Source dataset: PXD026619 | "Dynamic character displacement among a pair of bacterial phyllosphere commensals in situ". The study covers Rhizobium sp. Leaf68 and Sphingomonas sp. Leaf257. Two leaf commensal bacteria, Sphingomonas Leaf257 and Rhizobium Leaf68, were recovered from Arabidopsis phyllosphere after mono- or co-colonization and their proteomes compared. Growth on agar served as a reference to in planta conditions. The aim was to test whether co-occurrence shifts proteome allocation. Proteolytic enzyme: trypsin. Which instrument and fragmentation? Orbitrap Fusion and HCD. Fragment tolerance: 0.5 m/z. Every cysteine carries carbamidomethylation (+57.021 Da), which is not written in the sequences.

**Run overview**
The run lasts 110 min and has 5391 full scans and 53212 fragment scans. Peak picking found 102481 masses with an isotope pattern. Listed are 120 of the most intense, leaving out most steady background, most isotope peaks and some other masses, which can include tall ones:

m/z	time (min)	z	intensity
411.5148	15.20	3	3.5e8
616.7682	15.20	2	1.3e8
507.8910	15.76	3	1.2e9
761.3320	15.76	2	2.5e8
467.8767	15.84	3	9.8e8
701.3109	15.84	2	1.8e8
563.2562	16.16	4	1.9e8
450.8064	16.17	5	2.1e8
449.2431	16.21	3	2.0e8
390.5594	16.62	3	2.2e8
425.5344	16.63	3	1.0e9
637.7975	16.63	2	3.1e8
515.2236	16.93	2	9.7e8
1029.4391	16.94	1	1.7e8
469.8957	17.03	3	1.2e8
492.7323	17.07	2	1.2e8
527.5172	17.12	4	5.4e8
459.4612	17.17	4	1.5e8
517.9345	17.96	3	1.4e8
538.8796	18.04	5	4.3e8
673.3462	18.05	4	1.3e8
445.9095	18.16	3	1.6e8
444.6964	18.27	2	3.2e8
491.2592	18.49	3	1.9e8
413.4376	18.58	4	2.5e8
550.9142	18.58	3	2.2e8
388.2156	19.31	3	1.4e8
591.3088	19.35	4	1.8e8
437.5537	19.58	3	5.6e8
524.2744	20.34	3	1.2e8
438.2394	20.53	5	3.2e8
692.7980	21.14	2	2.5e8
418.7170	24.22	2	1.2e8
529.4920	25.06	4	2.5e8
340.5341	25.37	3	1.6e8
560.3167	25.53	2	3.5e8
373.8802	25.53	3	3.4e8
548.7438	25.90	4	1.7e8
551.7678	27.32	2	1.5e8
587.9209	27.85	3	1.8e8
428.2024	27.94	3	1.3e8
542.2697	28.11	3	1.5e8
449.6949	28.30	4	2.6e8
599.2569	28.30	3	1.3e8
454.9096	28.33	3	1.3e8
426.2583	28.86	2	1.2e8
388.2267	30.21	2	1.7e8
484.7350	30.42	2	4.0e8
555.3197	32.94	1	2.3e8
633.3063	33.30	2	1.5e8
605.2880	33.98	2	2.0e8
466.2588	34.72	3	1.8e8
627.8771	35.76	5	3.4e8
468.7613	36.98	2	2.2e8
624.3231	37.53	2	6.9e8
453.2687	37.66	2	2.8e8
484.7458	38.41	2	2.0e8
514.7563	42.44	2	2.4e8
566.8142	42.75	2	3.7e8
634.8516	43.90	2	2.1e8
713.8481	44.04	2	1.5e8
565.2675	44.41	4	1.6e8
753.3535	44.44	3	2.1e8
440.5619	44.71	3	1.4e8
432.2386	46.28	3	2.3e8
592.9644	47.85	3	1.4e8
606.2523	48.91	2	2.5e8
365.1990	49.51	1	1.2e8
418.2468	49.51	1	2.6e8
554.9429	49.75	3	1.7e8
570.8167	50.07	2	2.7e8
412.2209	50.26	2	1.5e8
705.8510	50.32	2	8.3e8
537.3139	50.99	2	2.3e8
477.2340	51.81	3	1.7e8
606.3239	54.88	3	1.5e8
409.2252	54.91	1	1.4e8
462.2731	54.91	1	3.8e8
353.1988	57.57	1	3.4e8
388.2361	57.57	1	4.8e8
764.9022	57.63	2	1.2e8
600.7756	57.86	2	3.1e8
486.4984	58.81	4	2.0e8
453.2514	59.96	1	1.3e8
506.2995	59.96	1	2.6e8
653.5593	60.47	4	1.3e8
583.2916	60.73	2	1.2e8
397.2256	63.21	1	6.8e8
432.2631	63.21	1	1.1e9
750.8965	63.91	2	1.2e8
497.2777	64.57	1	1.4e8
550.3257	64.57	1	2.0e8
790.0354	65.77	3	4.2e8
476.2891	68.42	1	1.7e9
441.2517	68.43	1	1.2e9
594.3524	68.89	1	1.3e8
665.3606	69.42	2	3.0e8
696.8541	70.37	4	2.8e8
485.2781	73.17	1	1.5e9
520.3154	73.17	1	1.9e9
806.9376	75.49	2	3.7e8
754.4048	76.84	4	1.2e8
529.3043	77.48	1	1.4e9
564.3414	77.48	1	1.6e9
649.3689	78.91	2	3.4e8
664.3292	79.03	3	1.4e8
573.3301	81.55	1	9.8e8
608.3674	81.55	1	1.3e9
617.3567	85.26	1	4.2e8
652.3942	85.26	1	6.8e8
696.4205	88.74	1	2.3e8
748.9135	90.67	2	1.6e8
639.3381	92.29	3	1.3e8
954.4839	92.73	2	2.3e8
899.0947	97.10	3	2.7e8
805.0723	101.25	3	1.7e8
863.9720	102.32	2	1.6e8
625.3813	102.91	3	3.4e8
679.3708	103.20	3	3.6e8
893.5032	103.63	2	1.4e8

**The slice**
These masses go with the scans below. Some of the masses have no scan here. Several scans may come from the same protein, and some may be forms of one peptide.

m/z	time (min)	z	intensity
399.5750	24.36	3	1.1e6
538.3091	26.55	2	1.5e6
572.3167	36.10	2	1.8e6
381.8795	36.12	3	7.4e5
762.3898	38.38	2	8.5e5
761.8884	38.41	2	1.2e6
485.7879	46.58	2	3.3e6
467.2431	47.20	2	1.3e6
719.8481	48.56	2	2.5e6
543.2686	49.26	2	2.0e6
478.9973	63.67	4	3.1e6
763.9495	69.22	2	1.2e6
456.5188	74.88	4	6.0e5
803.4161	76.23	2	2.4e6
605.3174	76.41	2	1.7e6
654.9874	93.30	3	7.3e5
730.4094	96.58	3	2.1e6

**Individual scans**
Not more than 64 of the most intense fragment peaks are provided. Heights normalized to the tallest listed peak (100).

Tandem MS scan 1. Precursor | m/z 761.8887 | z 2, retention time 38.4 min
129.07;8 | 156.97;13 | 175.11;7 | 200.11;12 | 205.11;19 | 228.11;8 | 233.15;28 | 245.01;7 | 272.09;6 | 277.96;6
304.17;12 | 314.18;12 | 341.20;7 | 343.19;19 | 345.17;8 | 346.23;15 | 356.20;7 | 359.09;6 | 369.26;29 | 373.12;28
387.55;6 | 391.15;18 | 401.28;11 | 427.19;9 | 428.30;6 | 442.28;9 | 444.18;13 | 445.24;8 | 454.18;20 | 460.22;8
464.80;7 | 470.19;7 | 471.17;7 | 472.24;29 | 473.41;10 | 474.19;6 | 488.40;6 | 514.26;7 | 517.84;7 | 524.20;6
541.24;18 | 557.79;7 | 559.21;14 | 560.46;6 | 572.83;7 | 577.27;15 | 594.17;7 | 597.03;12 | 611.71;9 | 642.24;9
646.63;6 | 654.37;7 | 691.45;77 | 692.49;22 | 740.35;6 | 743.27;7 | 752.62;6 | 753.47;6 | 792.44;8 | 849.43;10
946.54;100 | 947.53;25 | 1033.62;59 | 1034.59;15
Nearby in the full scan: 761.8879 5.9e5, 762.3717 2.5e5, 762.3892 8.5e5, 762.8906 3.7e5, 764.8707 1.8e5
Peak labels:
  175.11 y1
  205.11 a2
  233.15 b2
  272.09 y2
  304.17 b3
  369.26 y3
  373.12 b4-18
  391.15 b4
  464.80 y10-18^2
  472.24 b5-18
  473.41 b5-18+i
  559.21 b6-18
  577.27 b6
  691.45 y7
  692.49 y7+i
  792.44 y8
  849.43 y9
  946.54 y10
  947.53 y10+i
  1033.62 y11
  1034.59 y11+i
Match: TMASVSPGTPPGAPPR
Confidence in the match: 0.99

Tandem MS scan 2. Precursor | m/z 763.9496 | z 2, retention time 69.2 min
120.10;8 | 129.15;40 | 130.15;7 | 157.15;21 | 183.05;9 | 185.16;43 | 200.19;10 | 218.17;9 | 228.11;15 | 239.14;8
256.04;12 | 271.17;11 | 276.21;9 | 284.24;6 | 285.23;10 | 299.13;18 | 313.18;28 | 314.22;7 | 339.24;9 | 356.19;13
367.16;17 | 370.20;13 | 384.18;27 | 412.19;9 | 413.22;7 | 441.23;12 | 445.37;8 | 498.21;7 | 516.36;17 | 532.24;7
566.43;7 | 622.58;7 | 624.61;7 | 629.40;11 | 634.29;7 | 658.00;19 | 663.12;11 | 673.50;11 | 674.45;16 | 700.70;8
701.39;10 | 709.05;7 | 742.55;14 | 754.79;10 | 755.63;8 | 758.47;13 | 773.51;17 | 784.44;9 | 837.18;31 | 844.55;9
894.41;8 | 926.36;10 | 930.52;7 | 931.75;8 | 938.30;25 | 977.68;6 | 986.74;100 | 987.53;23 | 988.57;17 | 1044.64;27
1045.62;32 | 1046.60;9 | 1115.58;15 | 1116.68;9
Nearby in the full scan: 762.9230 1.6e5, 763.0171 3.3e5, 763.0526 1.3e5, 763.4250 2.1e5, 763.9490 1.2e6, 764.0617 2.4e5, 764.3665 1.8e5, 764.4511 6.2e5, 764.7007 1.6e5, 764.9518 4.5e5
Peak labels:
  129.15 y1-18
  157.15 a2
  185.16 b2
  200.19 y2-18
  218.17 y2
  284.24 b3
  313.18 a4
  412.19 b5
  445.37 y4
  498.21 y5-18
  516.36 y5
  622.58 y14^2
  629.40 y6
  742.55 y7
  930.52 y9
  1044.64 y11
  1115.58 y12
  1116.68 y12+i
Match: LAVGAAGGSTIIAQVAK
Confidence in the match: 0.99

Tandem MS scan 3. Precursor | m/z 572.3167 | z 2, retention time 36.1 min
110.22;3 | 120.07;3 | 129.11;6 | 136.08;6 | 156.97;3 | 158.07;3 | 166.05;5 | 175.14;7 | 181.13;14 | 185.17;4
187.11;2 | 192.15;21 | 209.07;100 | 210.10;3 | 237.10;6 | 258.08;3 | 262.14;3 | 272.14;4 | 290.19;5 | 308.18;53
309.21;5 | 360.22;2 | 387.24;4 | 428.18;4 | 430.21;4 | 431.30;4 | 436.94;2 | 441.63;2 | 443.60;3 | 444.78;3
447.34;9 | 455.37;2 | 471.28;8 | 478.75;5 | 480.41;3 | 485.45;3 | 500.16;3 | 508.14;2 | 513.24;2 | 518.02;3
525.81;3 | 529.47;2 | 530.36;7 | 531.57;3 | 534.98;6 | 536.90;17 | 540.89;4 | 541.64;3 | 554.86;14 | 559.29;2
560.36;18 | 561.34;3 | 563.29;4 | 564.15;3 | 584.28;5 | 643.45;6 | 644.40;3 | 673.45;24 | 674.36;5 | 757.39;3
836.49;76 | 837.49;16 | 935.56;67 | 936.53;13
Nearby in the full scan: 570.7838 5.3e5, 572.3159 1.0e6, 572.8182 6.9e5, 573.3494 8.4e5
Peak labels:
  110.22 imm(H)
  136.08 imm(Y)
  175.14 y1
  181.13 a2
  192.15 b2-17
  209.07 b2
  262.14 y2
  290.19 b3-18
  308.18 b3
  430.21 y4-17
  447.34 y4
  471.28 b4
  536.90 y9^2
  560.36 y5
  561.34 y5+i
  584.28 b5
  673.45 y6
  674.36 y6+i
  836.49 y7
  837.49 y7+i
  935.56 y8
  936.53 y8+i
Match: AHVYLINASR
Confidence in the match: 0.99

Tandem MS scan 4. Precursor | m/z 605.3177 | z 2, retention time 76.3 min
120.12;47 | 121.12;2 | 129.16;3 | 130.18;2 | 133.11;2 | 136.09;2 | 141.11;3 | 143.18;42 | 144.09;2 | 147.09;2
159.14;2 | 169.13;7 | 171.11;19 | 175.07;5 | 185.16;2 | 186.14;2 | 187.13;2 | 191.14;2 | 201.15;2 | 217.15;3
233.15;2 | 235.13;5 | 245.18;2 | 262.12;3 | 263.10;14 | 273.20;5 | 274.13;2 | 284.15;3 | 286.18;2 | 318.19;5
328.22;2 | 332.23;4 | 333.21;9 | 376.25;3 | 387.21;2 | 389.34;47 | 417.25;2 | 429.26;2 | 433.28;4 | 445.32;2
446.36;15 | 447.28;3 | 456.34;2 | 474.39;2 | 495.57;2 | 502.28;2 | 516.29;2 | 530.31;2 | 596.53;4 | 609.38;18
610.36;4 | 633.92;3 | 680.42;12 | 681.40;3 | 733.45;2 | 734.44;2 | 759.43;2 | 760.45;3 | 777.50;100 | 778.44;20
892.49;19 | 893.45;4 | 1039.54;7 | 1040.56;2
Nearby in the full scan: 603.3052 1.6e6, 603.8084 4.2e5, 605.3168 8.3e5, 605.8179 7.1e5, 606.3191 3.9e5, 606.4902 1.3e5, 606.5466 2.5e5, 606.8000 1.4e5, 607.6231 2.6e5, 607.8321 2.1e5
Peak labels:
  120.12 imm(F)
  136.09 imm(Y)
  143.18 a2
  171.11 b2
  175.07 y1
  245.18 y2-17
  262.12 y2
  318.19 b3
  333.21 y3
  389.34 y7^2
  433.28 b4
  446.36 y4
  447.28 y4+i
  530.31 b5
  596.53 parent-18^2
  609.38 y5
  610.36 y5+i
  680.42 y6
  681.40 y6+i
  759.43 y7-18
  760.45 y7-17
  777.50 y7
  778.44 y7+i
  892.49 y8
  893.45 y8+i
  1039.54 y9
  1040.56 y9+i
Match: GLFDPAYIASR
Confidence in the match: 0.99

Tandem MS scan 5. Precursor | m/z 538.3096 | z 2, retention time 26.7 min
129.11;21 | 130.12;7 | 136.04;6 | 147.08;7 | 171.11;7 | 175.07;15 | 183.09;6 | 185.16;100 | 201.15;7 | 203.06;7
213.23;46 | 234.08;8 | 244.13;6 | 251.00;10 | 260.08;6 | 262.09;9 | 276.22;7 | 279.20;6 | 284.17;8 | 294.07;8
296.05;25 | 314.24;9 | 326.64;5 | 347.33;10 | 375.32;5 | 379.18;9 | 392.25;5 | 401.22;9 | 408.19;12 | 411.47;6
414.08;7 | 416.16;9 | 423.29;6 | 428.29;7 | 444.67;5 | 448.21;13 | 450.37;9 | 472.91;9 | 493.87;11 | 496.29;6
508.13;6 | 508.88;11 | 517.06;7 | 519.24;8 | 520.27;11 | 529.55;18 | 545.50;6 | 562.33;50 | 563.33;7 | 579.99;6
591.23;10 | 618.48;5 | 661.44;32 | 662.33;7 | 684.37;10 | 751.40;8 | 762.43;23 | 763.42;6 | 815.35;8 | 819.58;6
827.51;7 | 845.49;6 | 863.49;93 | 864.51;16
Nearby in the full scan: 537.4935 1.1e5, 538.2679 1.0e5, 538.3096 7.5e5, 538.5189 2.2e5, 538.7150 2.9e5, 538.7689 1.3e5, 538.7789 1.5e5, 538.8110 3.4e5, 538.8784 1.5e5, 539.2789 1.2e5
Peak labels:
  175.07 y1
  185.16 a2
  213.23 b2
  276.22 y2
  314.24 b3
  347.33 y3
  448.21 y4
  472.91 y9-18^2
  496.29 b5-18
  529.55 parent-18^2
  562.33 y5
  563.33 y5+i
  661.44 y6
  662.33 y6+i
  762.43 y7
  763.42 y7+i
  845.49 y8-18
  863.49 y8
  864.51 y8+i
Match: LVTTVNTATR
Confidence in the match: 0.99

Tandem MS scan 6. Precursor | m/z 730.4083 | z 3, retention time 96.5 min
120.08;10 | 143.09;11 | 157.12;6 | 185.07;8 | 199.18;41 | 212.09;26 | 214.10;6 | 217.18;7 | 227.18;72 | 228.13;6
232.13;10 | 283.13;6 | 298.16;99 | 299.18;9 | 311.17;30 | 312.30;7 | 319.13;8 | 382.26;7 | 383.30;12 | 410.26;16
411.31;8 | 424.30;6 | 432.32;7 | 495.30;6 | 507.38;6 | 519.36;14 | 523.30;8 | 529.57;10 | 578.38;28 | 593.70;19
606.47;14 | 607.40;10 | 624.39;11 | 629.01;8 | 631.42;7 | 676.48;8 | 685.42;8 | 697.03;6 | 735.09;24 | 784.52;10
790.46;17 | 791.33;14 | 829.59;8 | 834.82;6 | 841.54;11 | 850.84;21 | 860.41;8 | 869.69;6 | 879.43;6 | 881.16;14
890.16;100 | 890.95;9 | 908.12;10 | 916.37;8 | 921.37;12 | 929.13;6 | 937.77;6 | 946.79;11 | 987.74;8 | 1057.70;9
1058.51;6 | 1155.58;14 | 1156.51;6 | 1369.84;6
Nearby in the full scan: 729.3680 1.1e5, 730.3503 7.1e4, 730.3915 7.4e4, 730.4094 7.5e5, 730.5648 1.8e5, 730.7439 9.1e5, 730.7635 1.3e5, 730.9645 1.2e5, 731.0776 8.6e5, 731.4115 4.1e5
Peak labels:
  157.12 y1-18
  199.18 a2
  214.10 y2-18
  227.18 b2
  232.13 y2
  298.16 b3
  383.30 a4
  523.30 y15^3
  529.57 y10^2
  578.38 y11^2
  593.70 y17^3
  629.01 y12^2
  631.42 y18^3
  676.48 y13-18^2
  685.42 y13^2
  735.09 y14^2
  784.52 y15^2
  790.46 y8
  841.54 y16^2
  881.16 y17-18^2
  890.16 y17^2
  921.37 y9
  946.79 y18^2
  1155.58 y11
  1156.51 y11+i
  1369.84 y13
Match: LLALPNVVLTPHMGSATLEGR
Confidence in the match: 0.99

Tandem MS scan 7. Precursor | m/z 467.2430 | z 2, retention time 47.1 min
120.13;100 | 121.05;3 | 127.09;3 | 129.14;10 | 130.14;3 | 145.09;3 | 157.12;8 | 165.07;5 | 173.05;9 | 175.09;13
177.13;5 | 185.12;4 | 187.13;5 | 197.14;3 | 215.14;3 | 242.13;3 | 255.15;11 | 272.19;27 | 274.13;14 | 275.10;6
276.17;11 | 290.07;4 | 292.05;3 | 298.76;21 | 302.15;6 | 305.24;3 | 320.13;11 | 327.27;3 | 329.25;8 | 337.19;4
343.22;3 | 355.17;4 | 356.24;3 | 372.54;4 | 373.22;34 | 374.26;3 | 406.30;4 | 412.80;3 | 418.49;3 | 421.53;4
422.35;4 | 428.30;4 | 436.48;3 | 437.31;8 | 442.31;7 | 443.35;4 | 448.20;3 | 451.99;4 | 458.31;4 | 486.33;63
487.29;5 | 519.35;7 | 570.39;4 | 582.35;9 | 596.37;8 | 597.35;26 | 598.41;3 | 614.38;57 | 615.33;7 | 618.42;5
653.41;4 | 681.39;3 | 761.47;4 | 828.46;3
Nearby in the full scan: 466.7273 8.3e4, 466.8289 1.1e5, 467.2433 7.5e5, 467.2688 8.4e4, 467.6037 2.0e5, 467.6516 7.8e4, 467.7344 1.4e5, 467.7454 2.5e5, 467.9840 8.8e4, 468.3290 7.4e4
Peak labels:
  120.13 imm(F)
  145.09 a2
  157.12 y1-18
  173.05 b2
  175.09 y1
  255.15 y2-17
  272.19 y2
  292.05 a3
  298.76 y5-18^2
  302.15 b3-18
  320.13 b3
  355.17 y3-18
  373.22 y3
  374.26 y3+i
  448.20 b4
  486.33 y4
  487.29 y4+i
  596.37 y5-18
  597.35 y5-17
  598.41 y5-17+i
  614.38 y5
  615.33 y5+i
  761.47 y6
Match: DGFQLTPR
Confidence in the match: 0.99

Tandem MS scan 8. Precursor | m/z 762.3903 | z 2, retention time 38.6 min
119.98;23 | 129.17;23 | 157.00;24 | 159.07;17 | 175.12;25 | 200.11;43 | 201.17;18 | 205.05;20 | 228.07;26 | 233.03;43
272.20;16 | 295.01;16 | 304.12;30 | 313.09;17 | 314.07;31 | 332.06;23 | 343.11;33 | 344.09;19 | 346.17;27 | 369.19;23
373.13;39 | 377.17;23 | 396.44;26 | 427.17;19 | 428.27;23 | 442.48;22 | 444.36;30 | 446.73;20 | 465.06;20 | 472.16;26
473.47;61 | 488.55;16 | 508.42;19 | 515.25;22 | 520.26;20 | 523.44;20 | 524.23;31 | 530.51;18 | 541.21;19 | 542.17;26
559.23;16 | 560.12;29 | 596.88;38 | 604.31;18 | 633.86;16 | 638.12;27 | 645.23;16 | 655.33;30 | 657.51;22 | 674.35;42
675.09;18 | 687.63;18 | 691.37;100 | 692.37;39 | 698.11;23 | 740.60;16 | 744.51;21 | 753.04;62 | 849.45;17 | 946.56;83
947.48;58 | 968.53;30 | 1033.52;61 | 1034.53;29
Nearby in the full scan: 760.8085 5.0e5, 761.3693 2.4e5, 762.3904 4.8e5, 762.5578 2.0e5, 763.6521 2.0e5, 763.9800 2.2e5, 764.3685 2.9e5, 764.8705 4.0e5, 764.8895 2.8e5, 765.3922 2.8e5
Peak labels:
  157.00 y1-18
  175.12 y1
  205.05 a2
  233.03 b2
  272.20 y2
  304.12 b3
  369.19 y3
  373.13 b4-18
  472.16 b5-18
  559.23 b6-18
  674.35 b7
  691.37 y7
  692.37 y7+i
  753.04 parent-18^2
  849.45 y9
  946.56 y10
  947.48 y10+i
  1033.52 y11
  1034.53 y11+i
Match: TMASVSPGTPPGAPPR with an M+1 precursor
Confidence in the match: 0.99

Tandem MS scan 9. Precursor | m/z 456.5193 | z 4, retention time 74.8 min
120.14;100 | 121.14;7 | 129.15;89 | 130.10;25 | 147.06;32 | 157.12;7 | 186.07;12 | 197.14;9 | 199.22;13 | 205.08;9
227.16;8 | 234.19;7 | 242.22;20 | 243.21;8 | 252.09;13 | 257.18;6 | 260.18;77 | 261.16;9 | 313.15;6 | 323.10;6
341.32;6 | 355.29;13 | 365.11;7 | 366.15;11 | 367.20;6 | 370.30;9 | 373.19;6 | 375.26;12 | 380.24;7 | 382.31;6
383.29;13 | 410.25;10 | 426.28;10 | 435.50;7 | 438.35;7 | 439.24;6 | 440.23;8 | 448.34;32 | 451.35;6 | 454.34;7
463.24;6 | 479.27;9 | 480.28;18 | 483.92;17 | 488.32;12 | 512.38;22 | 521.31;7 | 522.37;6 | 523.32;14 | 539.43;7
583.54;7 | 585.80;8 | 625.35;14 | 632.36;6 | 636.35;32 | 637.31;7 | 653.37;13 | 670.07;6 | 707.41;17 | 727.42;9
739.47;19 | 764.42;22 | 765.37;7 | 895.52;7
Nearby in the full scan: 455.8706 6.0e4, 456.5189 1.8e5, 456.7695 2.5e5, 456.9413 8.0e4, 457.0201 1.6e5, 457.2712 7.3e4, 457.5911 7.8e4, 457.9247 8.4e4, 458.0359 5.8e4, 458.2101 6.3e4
Peak labels:
  120.14 imm(F)
  129.15 y1-18
  147.06 y1
  242.22 b2
  260.18 y2
  313.15 y5^2
  355.29 b3
  370.30 y6^2
  375.26 y3
  448.34 y8^2
  451.35 b4-17
  483.92 y9^2 or b14^3
  488.32 y4
  512.38 y10^2
  539.43 b5
  585.80 y11^2
  625.35 y5
  636.35 b6-17
  637.31 b6-17+i
  653.37 b6
  739.47 y6
  895.52 y8
Match: LKLIANFGAGVNHIDLK
Confidence in the match: 0.99

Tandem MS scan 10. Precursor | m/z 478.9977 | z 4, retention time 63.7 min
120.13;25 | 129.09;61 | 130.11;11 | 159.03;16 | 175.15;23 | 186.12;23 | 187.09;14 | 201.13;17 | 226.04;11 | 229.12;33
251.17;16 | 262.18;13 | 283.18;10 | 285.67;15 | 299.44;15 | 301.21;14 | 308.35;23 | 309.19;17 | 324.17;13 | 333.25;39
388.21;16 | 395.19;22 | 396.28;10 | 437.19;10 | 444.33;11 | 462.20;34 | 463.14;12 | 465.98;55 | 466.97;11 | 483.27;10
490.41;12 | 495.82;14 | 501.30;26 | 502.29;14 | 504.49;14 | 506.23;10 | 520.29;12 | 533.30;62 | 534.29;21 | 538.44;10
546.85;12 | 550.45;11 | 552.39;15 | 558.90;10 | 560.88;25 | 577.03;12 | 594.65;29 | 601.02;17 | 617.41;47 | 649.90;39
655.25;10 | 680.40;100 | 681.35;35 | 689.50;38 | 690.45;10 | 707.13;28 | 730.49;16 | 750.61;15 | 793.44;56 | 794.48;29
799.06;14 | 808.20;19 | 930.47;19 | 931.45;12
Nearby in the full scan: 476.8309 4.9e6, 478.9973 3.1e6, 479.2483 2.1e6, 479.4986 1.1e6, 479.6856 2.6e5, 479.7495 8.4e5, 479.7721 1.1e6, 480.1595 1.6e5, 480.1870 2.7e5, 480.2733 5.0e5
Peak labels:
  120.13 imm(F)
  159.03 imm(W)
  175.15 y1
  251.17 b5^2
  262.18 y2
  333.25 y3
  462.20 y4
  463.14 y4+i
  465.98 y8^2
  483.27 b5-18 or b9-18^2
  501.30 b5
  533.30 y5
  534.29 y5+i
  558.90 y9^2
  560.88 b10^2
  617.41 b11^2
  680.40 y6
  681.35 y6+i
  707.13 y12^2
  750.61 y13^2
  793.44 y7
  794.48 y7+i
  808.20 y14^2
  930.47 y8
  931.45 y8+i
Match: LGKDSPQAWHLFAEASR
Confidence in the match: 0.99

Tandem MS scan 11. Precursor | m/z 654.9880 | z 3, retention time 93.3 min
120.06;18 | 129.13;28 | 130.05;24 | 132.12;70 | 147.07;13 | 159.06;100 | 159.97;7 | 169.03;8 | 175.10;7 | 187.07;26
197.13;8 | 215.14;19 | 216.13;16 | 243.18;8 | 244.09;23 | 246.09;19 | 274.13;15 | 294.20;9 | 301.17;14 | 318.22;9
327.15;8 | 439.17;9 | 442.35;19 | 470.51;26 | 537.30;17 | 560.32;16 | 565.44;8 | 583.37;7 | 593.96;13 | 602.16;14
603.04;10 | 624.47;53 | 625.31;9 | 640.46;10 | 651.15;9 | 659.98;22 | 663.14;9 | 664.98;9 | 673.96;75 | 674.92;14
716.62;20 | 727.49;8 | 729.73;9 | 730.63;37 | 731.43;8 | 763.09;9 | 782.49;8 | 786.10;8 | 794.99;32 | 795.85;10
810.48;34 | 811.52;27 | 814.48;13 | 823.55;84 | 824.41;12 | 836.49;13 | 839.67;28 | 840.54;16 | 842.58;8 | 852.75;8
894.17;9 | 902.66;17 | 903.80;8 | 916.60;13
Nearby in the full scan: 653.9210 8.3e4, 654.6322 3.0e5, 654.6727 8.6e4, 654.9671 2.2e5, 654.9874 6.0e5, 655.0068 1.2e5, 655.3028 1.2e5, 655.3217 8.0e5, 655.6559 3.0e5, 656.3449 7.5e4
Peak labels:
  132.12 y1
  159.06 imm(W)
  274.13 b2
  318.22 y2
  327.15 b3-18
  442.35 b4-18
  560.32 b10^2
  624.47 b11^2
  673.96 b12^2
  716.62 y6
  730.63 b13^2
  782.49 a7
  786.10 b14-18^2
  794.99 b14^2
  810.48 b7
  823.55 b15^2
  916.60 b16^2
Match: SWADGHRPPDQVLEGWL
Confidence in the match: 0.95

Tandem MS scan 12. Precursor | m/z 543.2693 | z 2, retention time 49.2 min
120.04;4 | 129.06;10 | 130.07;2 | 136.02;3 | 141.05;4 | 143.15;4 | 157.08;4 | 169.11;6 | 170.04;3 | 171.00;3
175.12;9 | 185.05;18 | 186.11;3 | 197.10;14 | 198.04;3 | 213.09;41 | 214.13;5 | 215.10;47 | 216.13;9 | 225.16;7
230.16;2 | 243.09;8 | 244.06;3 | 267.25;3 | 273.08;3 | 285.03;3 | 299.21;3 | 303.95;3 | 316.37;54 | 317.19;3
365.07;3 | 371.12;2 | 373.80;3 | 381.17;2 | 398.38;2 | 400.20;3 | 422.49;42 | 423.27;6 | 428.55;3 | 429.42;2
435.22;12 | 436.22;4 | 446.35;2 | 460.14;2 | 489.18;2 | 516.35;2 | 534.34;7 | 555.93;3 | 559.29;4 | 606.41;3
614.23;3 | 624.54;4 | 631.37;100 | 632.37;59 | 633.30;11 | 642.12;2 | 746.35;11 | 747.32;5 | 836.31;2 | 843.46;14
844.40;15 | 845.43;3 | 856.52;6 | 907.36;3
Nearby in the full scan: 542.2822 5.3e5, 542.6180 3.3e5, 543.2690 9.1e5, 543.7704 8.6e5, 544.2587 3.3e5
Peak labels:
  157.08 y1-18
  175.12 y1
  215.10 a2
  225.16 b2-18
  243.09 b2
  316.37 y5^2
  422.49 y7^2
  435.22 y3
  436.22 y3+i
  516.35 y4-18
  631.37 y5
  746.35 y6
  747.32 y6+i
  843.46 y7
Match: ELPDPVMER
Confidence in the match: 0.98

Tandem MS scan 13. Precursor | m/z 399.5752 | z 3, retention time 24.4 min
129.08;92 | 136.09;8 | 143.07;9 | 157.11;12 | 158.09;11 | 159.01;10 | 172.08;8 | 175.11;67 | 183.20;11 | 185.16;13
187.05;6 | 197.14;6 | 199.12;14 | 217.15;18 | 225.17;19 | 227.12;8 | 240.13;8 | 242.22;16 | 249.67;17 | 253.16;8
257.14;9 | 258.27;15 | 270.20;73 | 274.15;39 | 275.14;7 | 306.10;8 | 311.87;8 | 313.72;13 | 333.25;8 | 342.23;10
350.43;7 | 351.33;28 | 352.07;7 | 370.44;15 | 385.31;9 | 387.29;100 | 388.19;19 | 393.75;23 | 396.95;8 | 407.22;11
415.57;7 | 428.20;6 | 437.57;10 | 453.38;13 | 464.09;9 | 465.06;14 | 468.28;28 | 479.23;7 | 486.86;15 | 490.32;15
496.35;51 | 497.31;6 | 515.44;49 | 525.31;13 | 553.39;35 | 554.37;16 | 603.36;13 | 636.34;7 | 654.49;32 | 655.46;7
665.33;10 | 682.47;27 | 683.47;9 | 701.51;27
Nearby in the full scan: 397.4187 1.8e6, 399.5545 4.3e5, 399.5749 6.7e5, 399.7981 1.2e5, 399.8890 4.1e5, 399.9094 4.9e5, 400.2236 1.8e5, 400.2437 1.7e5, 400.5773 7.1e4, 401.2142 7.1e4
Peak labels:
  129.08 a1
  175.11 y1
  242.22 a2
  253.16 b2-17
  258.27 y4^2
  270.20 b2
  274.15 y2
  351.33 y6^2
  387.29 y3
  388.19 y3+i
  393.75 parent-18^3
  396.95 b7-18^2
  479.23 b4-17
  496.35 b4
  497.31 b4+i
  515.44 y4
  553.39 b5
  554.37 b5+i
  682.47 b6
  683.47 b6+i
  701.51 y6
Match: RLPEGEKLVR
Confidence in the match: 0.99

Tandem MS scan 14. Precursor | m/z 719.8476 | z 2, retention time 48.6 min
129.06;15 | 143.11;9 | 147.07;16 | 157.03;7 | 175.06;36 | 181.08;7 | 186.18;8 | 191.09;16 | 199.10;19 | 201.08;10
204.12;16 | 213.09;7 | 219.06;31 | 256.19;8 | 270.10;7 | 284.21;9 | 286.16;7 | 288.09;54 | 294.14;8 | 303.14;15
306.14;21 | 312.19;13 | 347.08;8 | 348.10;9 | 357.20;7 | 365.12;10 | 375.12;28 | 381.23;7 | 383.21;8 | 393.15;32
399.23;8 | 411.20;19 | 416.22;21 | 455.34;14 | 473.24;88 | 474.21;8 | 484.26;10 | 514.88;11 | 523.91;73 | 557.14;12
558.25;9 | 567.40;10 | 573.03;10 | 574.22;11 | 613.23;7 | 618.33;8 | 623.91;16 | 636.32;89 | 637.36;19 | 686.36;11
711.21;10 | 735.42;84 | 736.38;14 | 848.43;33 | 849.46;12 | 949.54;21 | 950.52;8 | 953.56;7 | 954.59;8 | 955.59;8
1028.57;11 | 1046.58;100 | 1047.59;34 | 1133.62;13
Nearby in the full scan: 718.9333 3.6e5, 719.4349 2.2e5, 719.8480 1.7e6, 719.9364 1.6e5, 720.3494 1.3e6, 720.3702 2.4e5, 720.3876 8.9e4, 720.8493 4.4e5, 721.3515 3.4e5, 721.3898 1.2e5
Peak labels:
  129.06 y1-18
  147.07 a2 or y1
  157.03 b2-18
  175.06 b2
  186.18 y2-18
  204.12 y2
  288.09 b3-18
  306.14 b3
  365.12 a4
  375.12 b4-18
  393.15 b4
  399.23 y4-17
  416.22 y4
  473.24 y5
  474.21 y5+i
  514.88 y10-18^2
  523.91 y10^2
  567.40 y11^2
  618.33 y6-18
  636.32 y6
  637.36 y6+i
  686.36 b7-18
  735.42 y7
  736.38 y7+i
  848.43 y8
  849.46 y8+i
  949.54 y9
  950.52 y9+i
  1028.57 y10-18
  1046.58 y10
  1047.59 y10+i
  1133.62 y11
Match: SSMSPTIVYGPDGK
Confidence in the match: 0.99

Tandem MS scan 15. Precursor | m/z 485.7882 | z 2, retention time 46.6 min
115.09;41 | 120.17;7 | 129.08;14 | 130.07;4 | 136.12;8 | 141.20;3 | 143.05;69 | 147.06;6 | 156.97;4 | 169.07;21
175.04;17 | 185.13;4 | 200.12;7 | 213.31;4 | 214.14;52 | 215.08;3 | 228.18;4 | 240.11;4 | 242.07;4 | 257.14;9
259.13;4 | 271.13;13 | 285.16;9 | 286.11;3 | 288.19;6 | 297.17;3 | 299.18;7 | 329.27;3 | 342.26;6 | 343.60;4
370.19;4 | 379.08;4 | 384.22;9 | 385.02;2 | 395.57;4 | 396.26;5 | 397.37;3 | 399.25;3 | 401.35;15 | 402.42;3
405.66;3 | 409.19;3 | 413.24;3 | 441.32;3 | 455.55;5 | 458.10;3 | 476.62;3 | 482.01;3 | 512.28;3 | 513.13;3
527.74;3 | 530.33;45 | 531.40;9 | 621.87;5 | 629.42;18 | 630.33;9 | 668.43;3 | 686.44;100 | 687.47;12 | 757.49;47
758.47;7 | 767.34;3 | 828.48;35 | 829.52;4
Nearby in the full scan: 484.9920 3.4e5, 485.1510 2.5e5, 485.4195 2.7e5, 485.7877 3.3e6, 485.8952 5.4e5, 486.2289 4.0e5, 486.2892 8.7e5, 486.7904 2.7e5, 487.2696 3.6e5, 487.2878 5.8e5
Peak labels:
  115.09 a2
  143.05 b2
  175.04 y1
  214.14 b3
  257.14 a4
  271.13 y2-17
  285.16 b4
  288.19 y2
  342.26 b5
  384.22 y3-17
  385.02 y3-17+i
  401.35 y3
  402.42 y3+i
  413.24 a6
  441.32 b6
  512.28 y4-18
  530.33 y4
  531.40 y4+i
  629.42 y5
  630.33 y5+i
  668.43 y6-18
  686.44 y6
  687.47 y6+i
  757.49 y7
  758.47 y7+i
  828.48 y8
  829.52 y8+i
Match: AAAAGVEILR
Confidence in the match: 0.99

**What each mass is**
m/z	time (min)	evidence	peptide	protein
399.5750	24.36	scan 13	RLPEGEKLVR	a variant or close relative of D-glycerate dehydrogenase (A0ABU5LQ02)
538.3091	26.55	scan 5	LVTTVNTATR	ggt
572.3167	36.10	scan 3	AHVYLINASR	D-glycerate dehydrogenase (A0ABU5LQ02)
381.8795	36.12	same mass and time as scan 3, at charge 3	AHVYLINASR	D-glycerate dehydrogenase (A0ABU5LQ02)
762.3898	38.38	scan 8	TMASVSPGTPPGAPPR with an M+1 precursor	ggt
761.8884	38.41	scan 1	TMASVSPGTPPGAPPR	ggt
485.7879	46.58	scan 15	AAAAGVEILR	ggt
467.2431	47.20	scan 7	DGFQLTPR	a variant or close relative of ggt
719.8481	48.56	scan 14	SSMSPTIVYGPDGK	ggt
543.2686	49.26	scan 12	ELPDPVMER	D-glycerate dehydrogenase (A0ABU5LQ02)
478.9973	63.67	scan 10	LGKDSPQAWHLFAEASR	ggt
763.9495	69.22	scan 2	LAVGAAGGSTIIAQVAK	a variant or close relative of ggt
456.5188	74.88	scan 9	LKLIANFGAGVNHIDLK	D-glycerate dehydrogenase (A0ABU5LQ02)
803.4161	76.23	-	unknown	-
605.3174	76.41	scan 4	GLFDPAYIASR	ggt
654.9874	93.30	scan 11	SWADGHRPPDQVLEGWL	D-glycerate dehydrogenase (A0ABU5LQ02)
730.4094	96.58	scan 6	LLALPNVVLTPHMGSATLEGR	D-glycerate dehydrogenase (A0ABU5LQ02)

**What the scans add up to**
- Scans 1, 2, 4, 5, 7, 8, 10, 14 and 15: 8 peptides of Glutathione hydrolase proenzyme (ggt, A0A7Y7QXH9, Sphingomonas sanguinis) or of its close relatives.
- Scans 3, 6, 9, 11, 12 and 13: 6 peptides of D-glycerate dehydrogenase (N4G62_08255, A0ABU5LQ02, Sphingomonas sanguinis) or of its close relatives.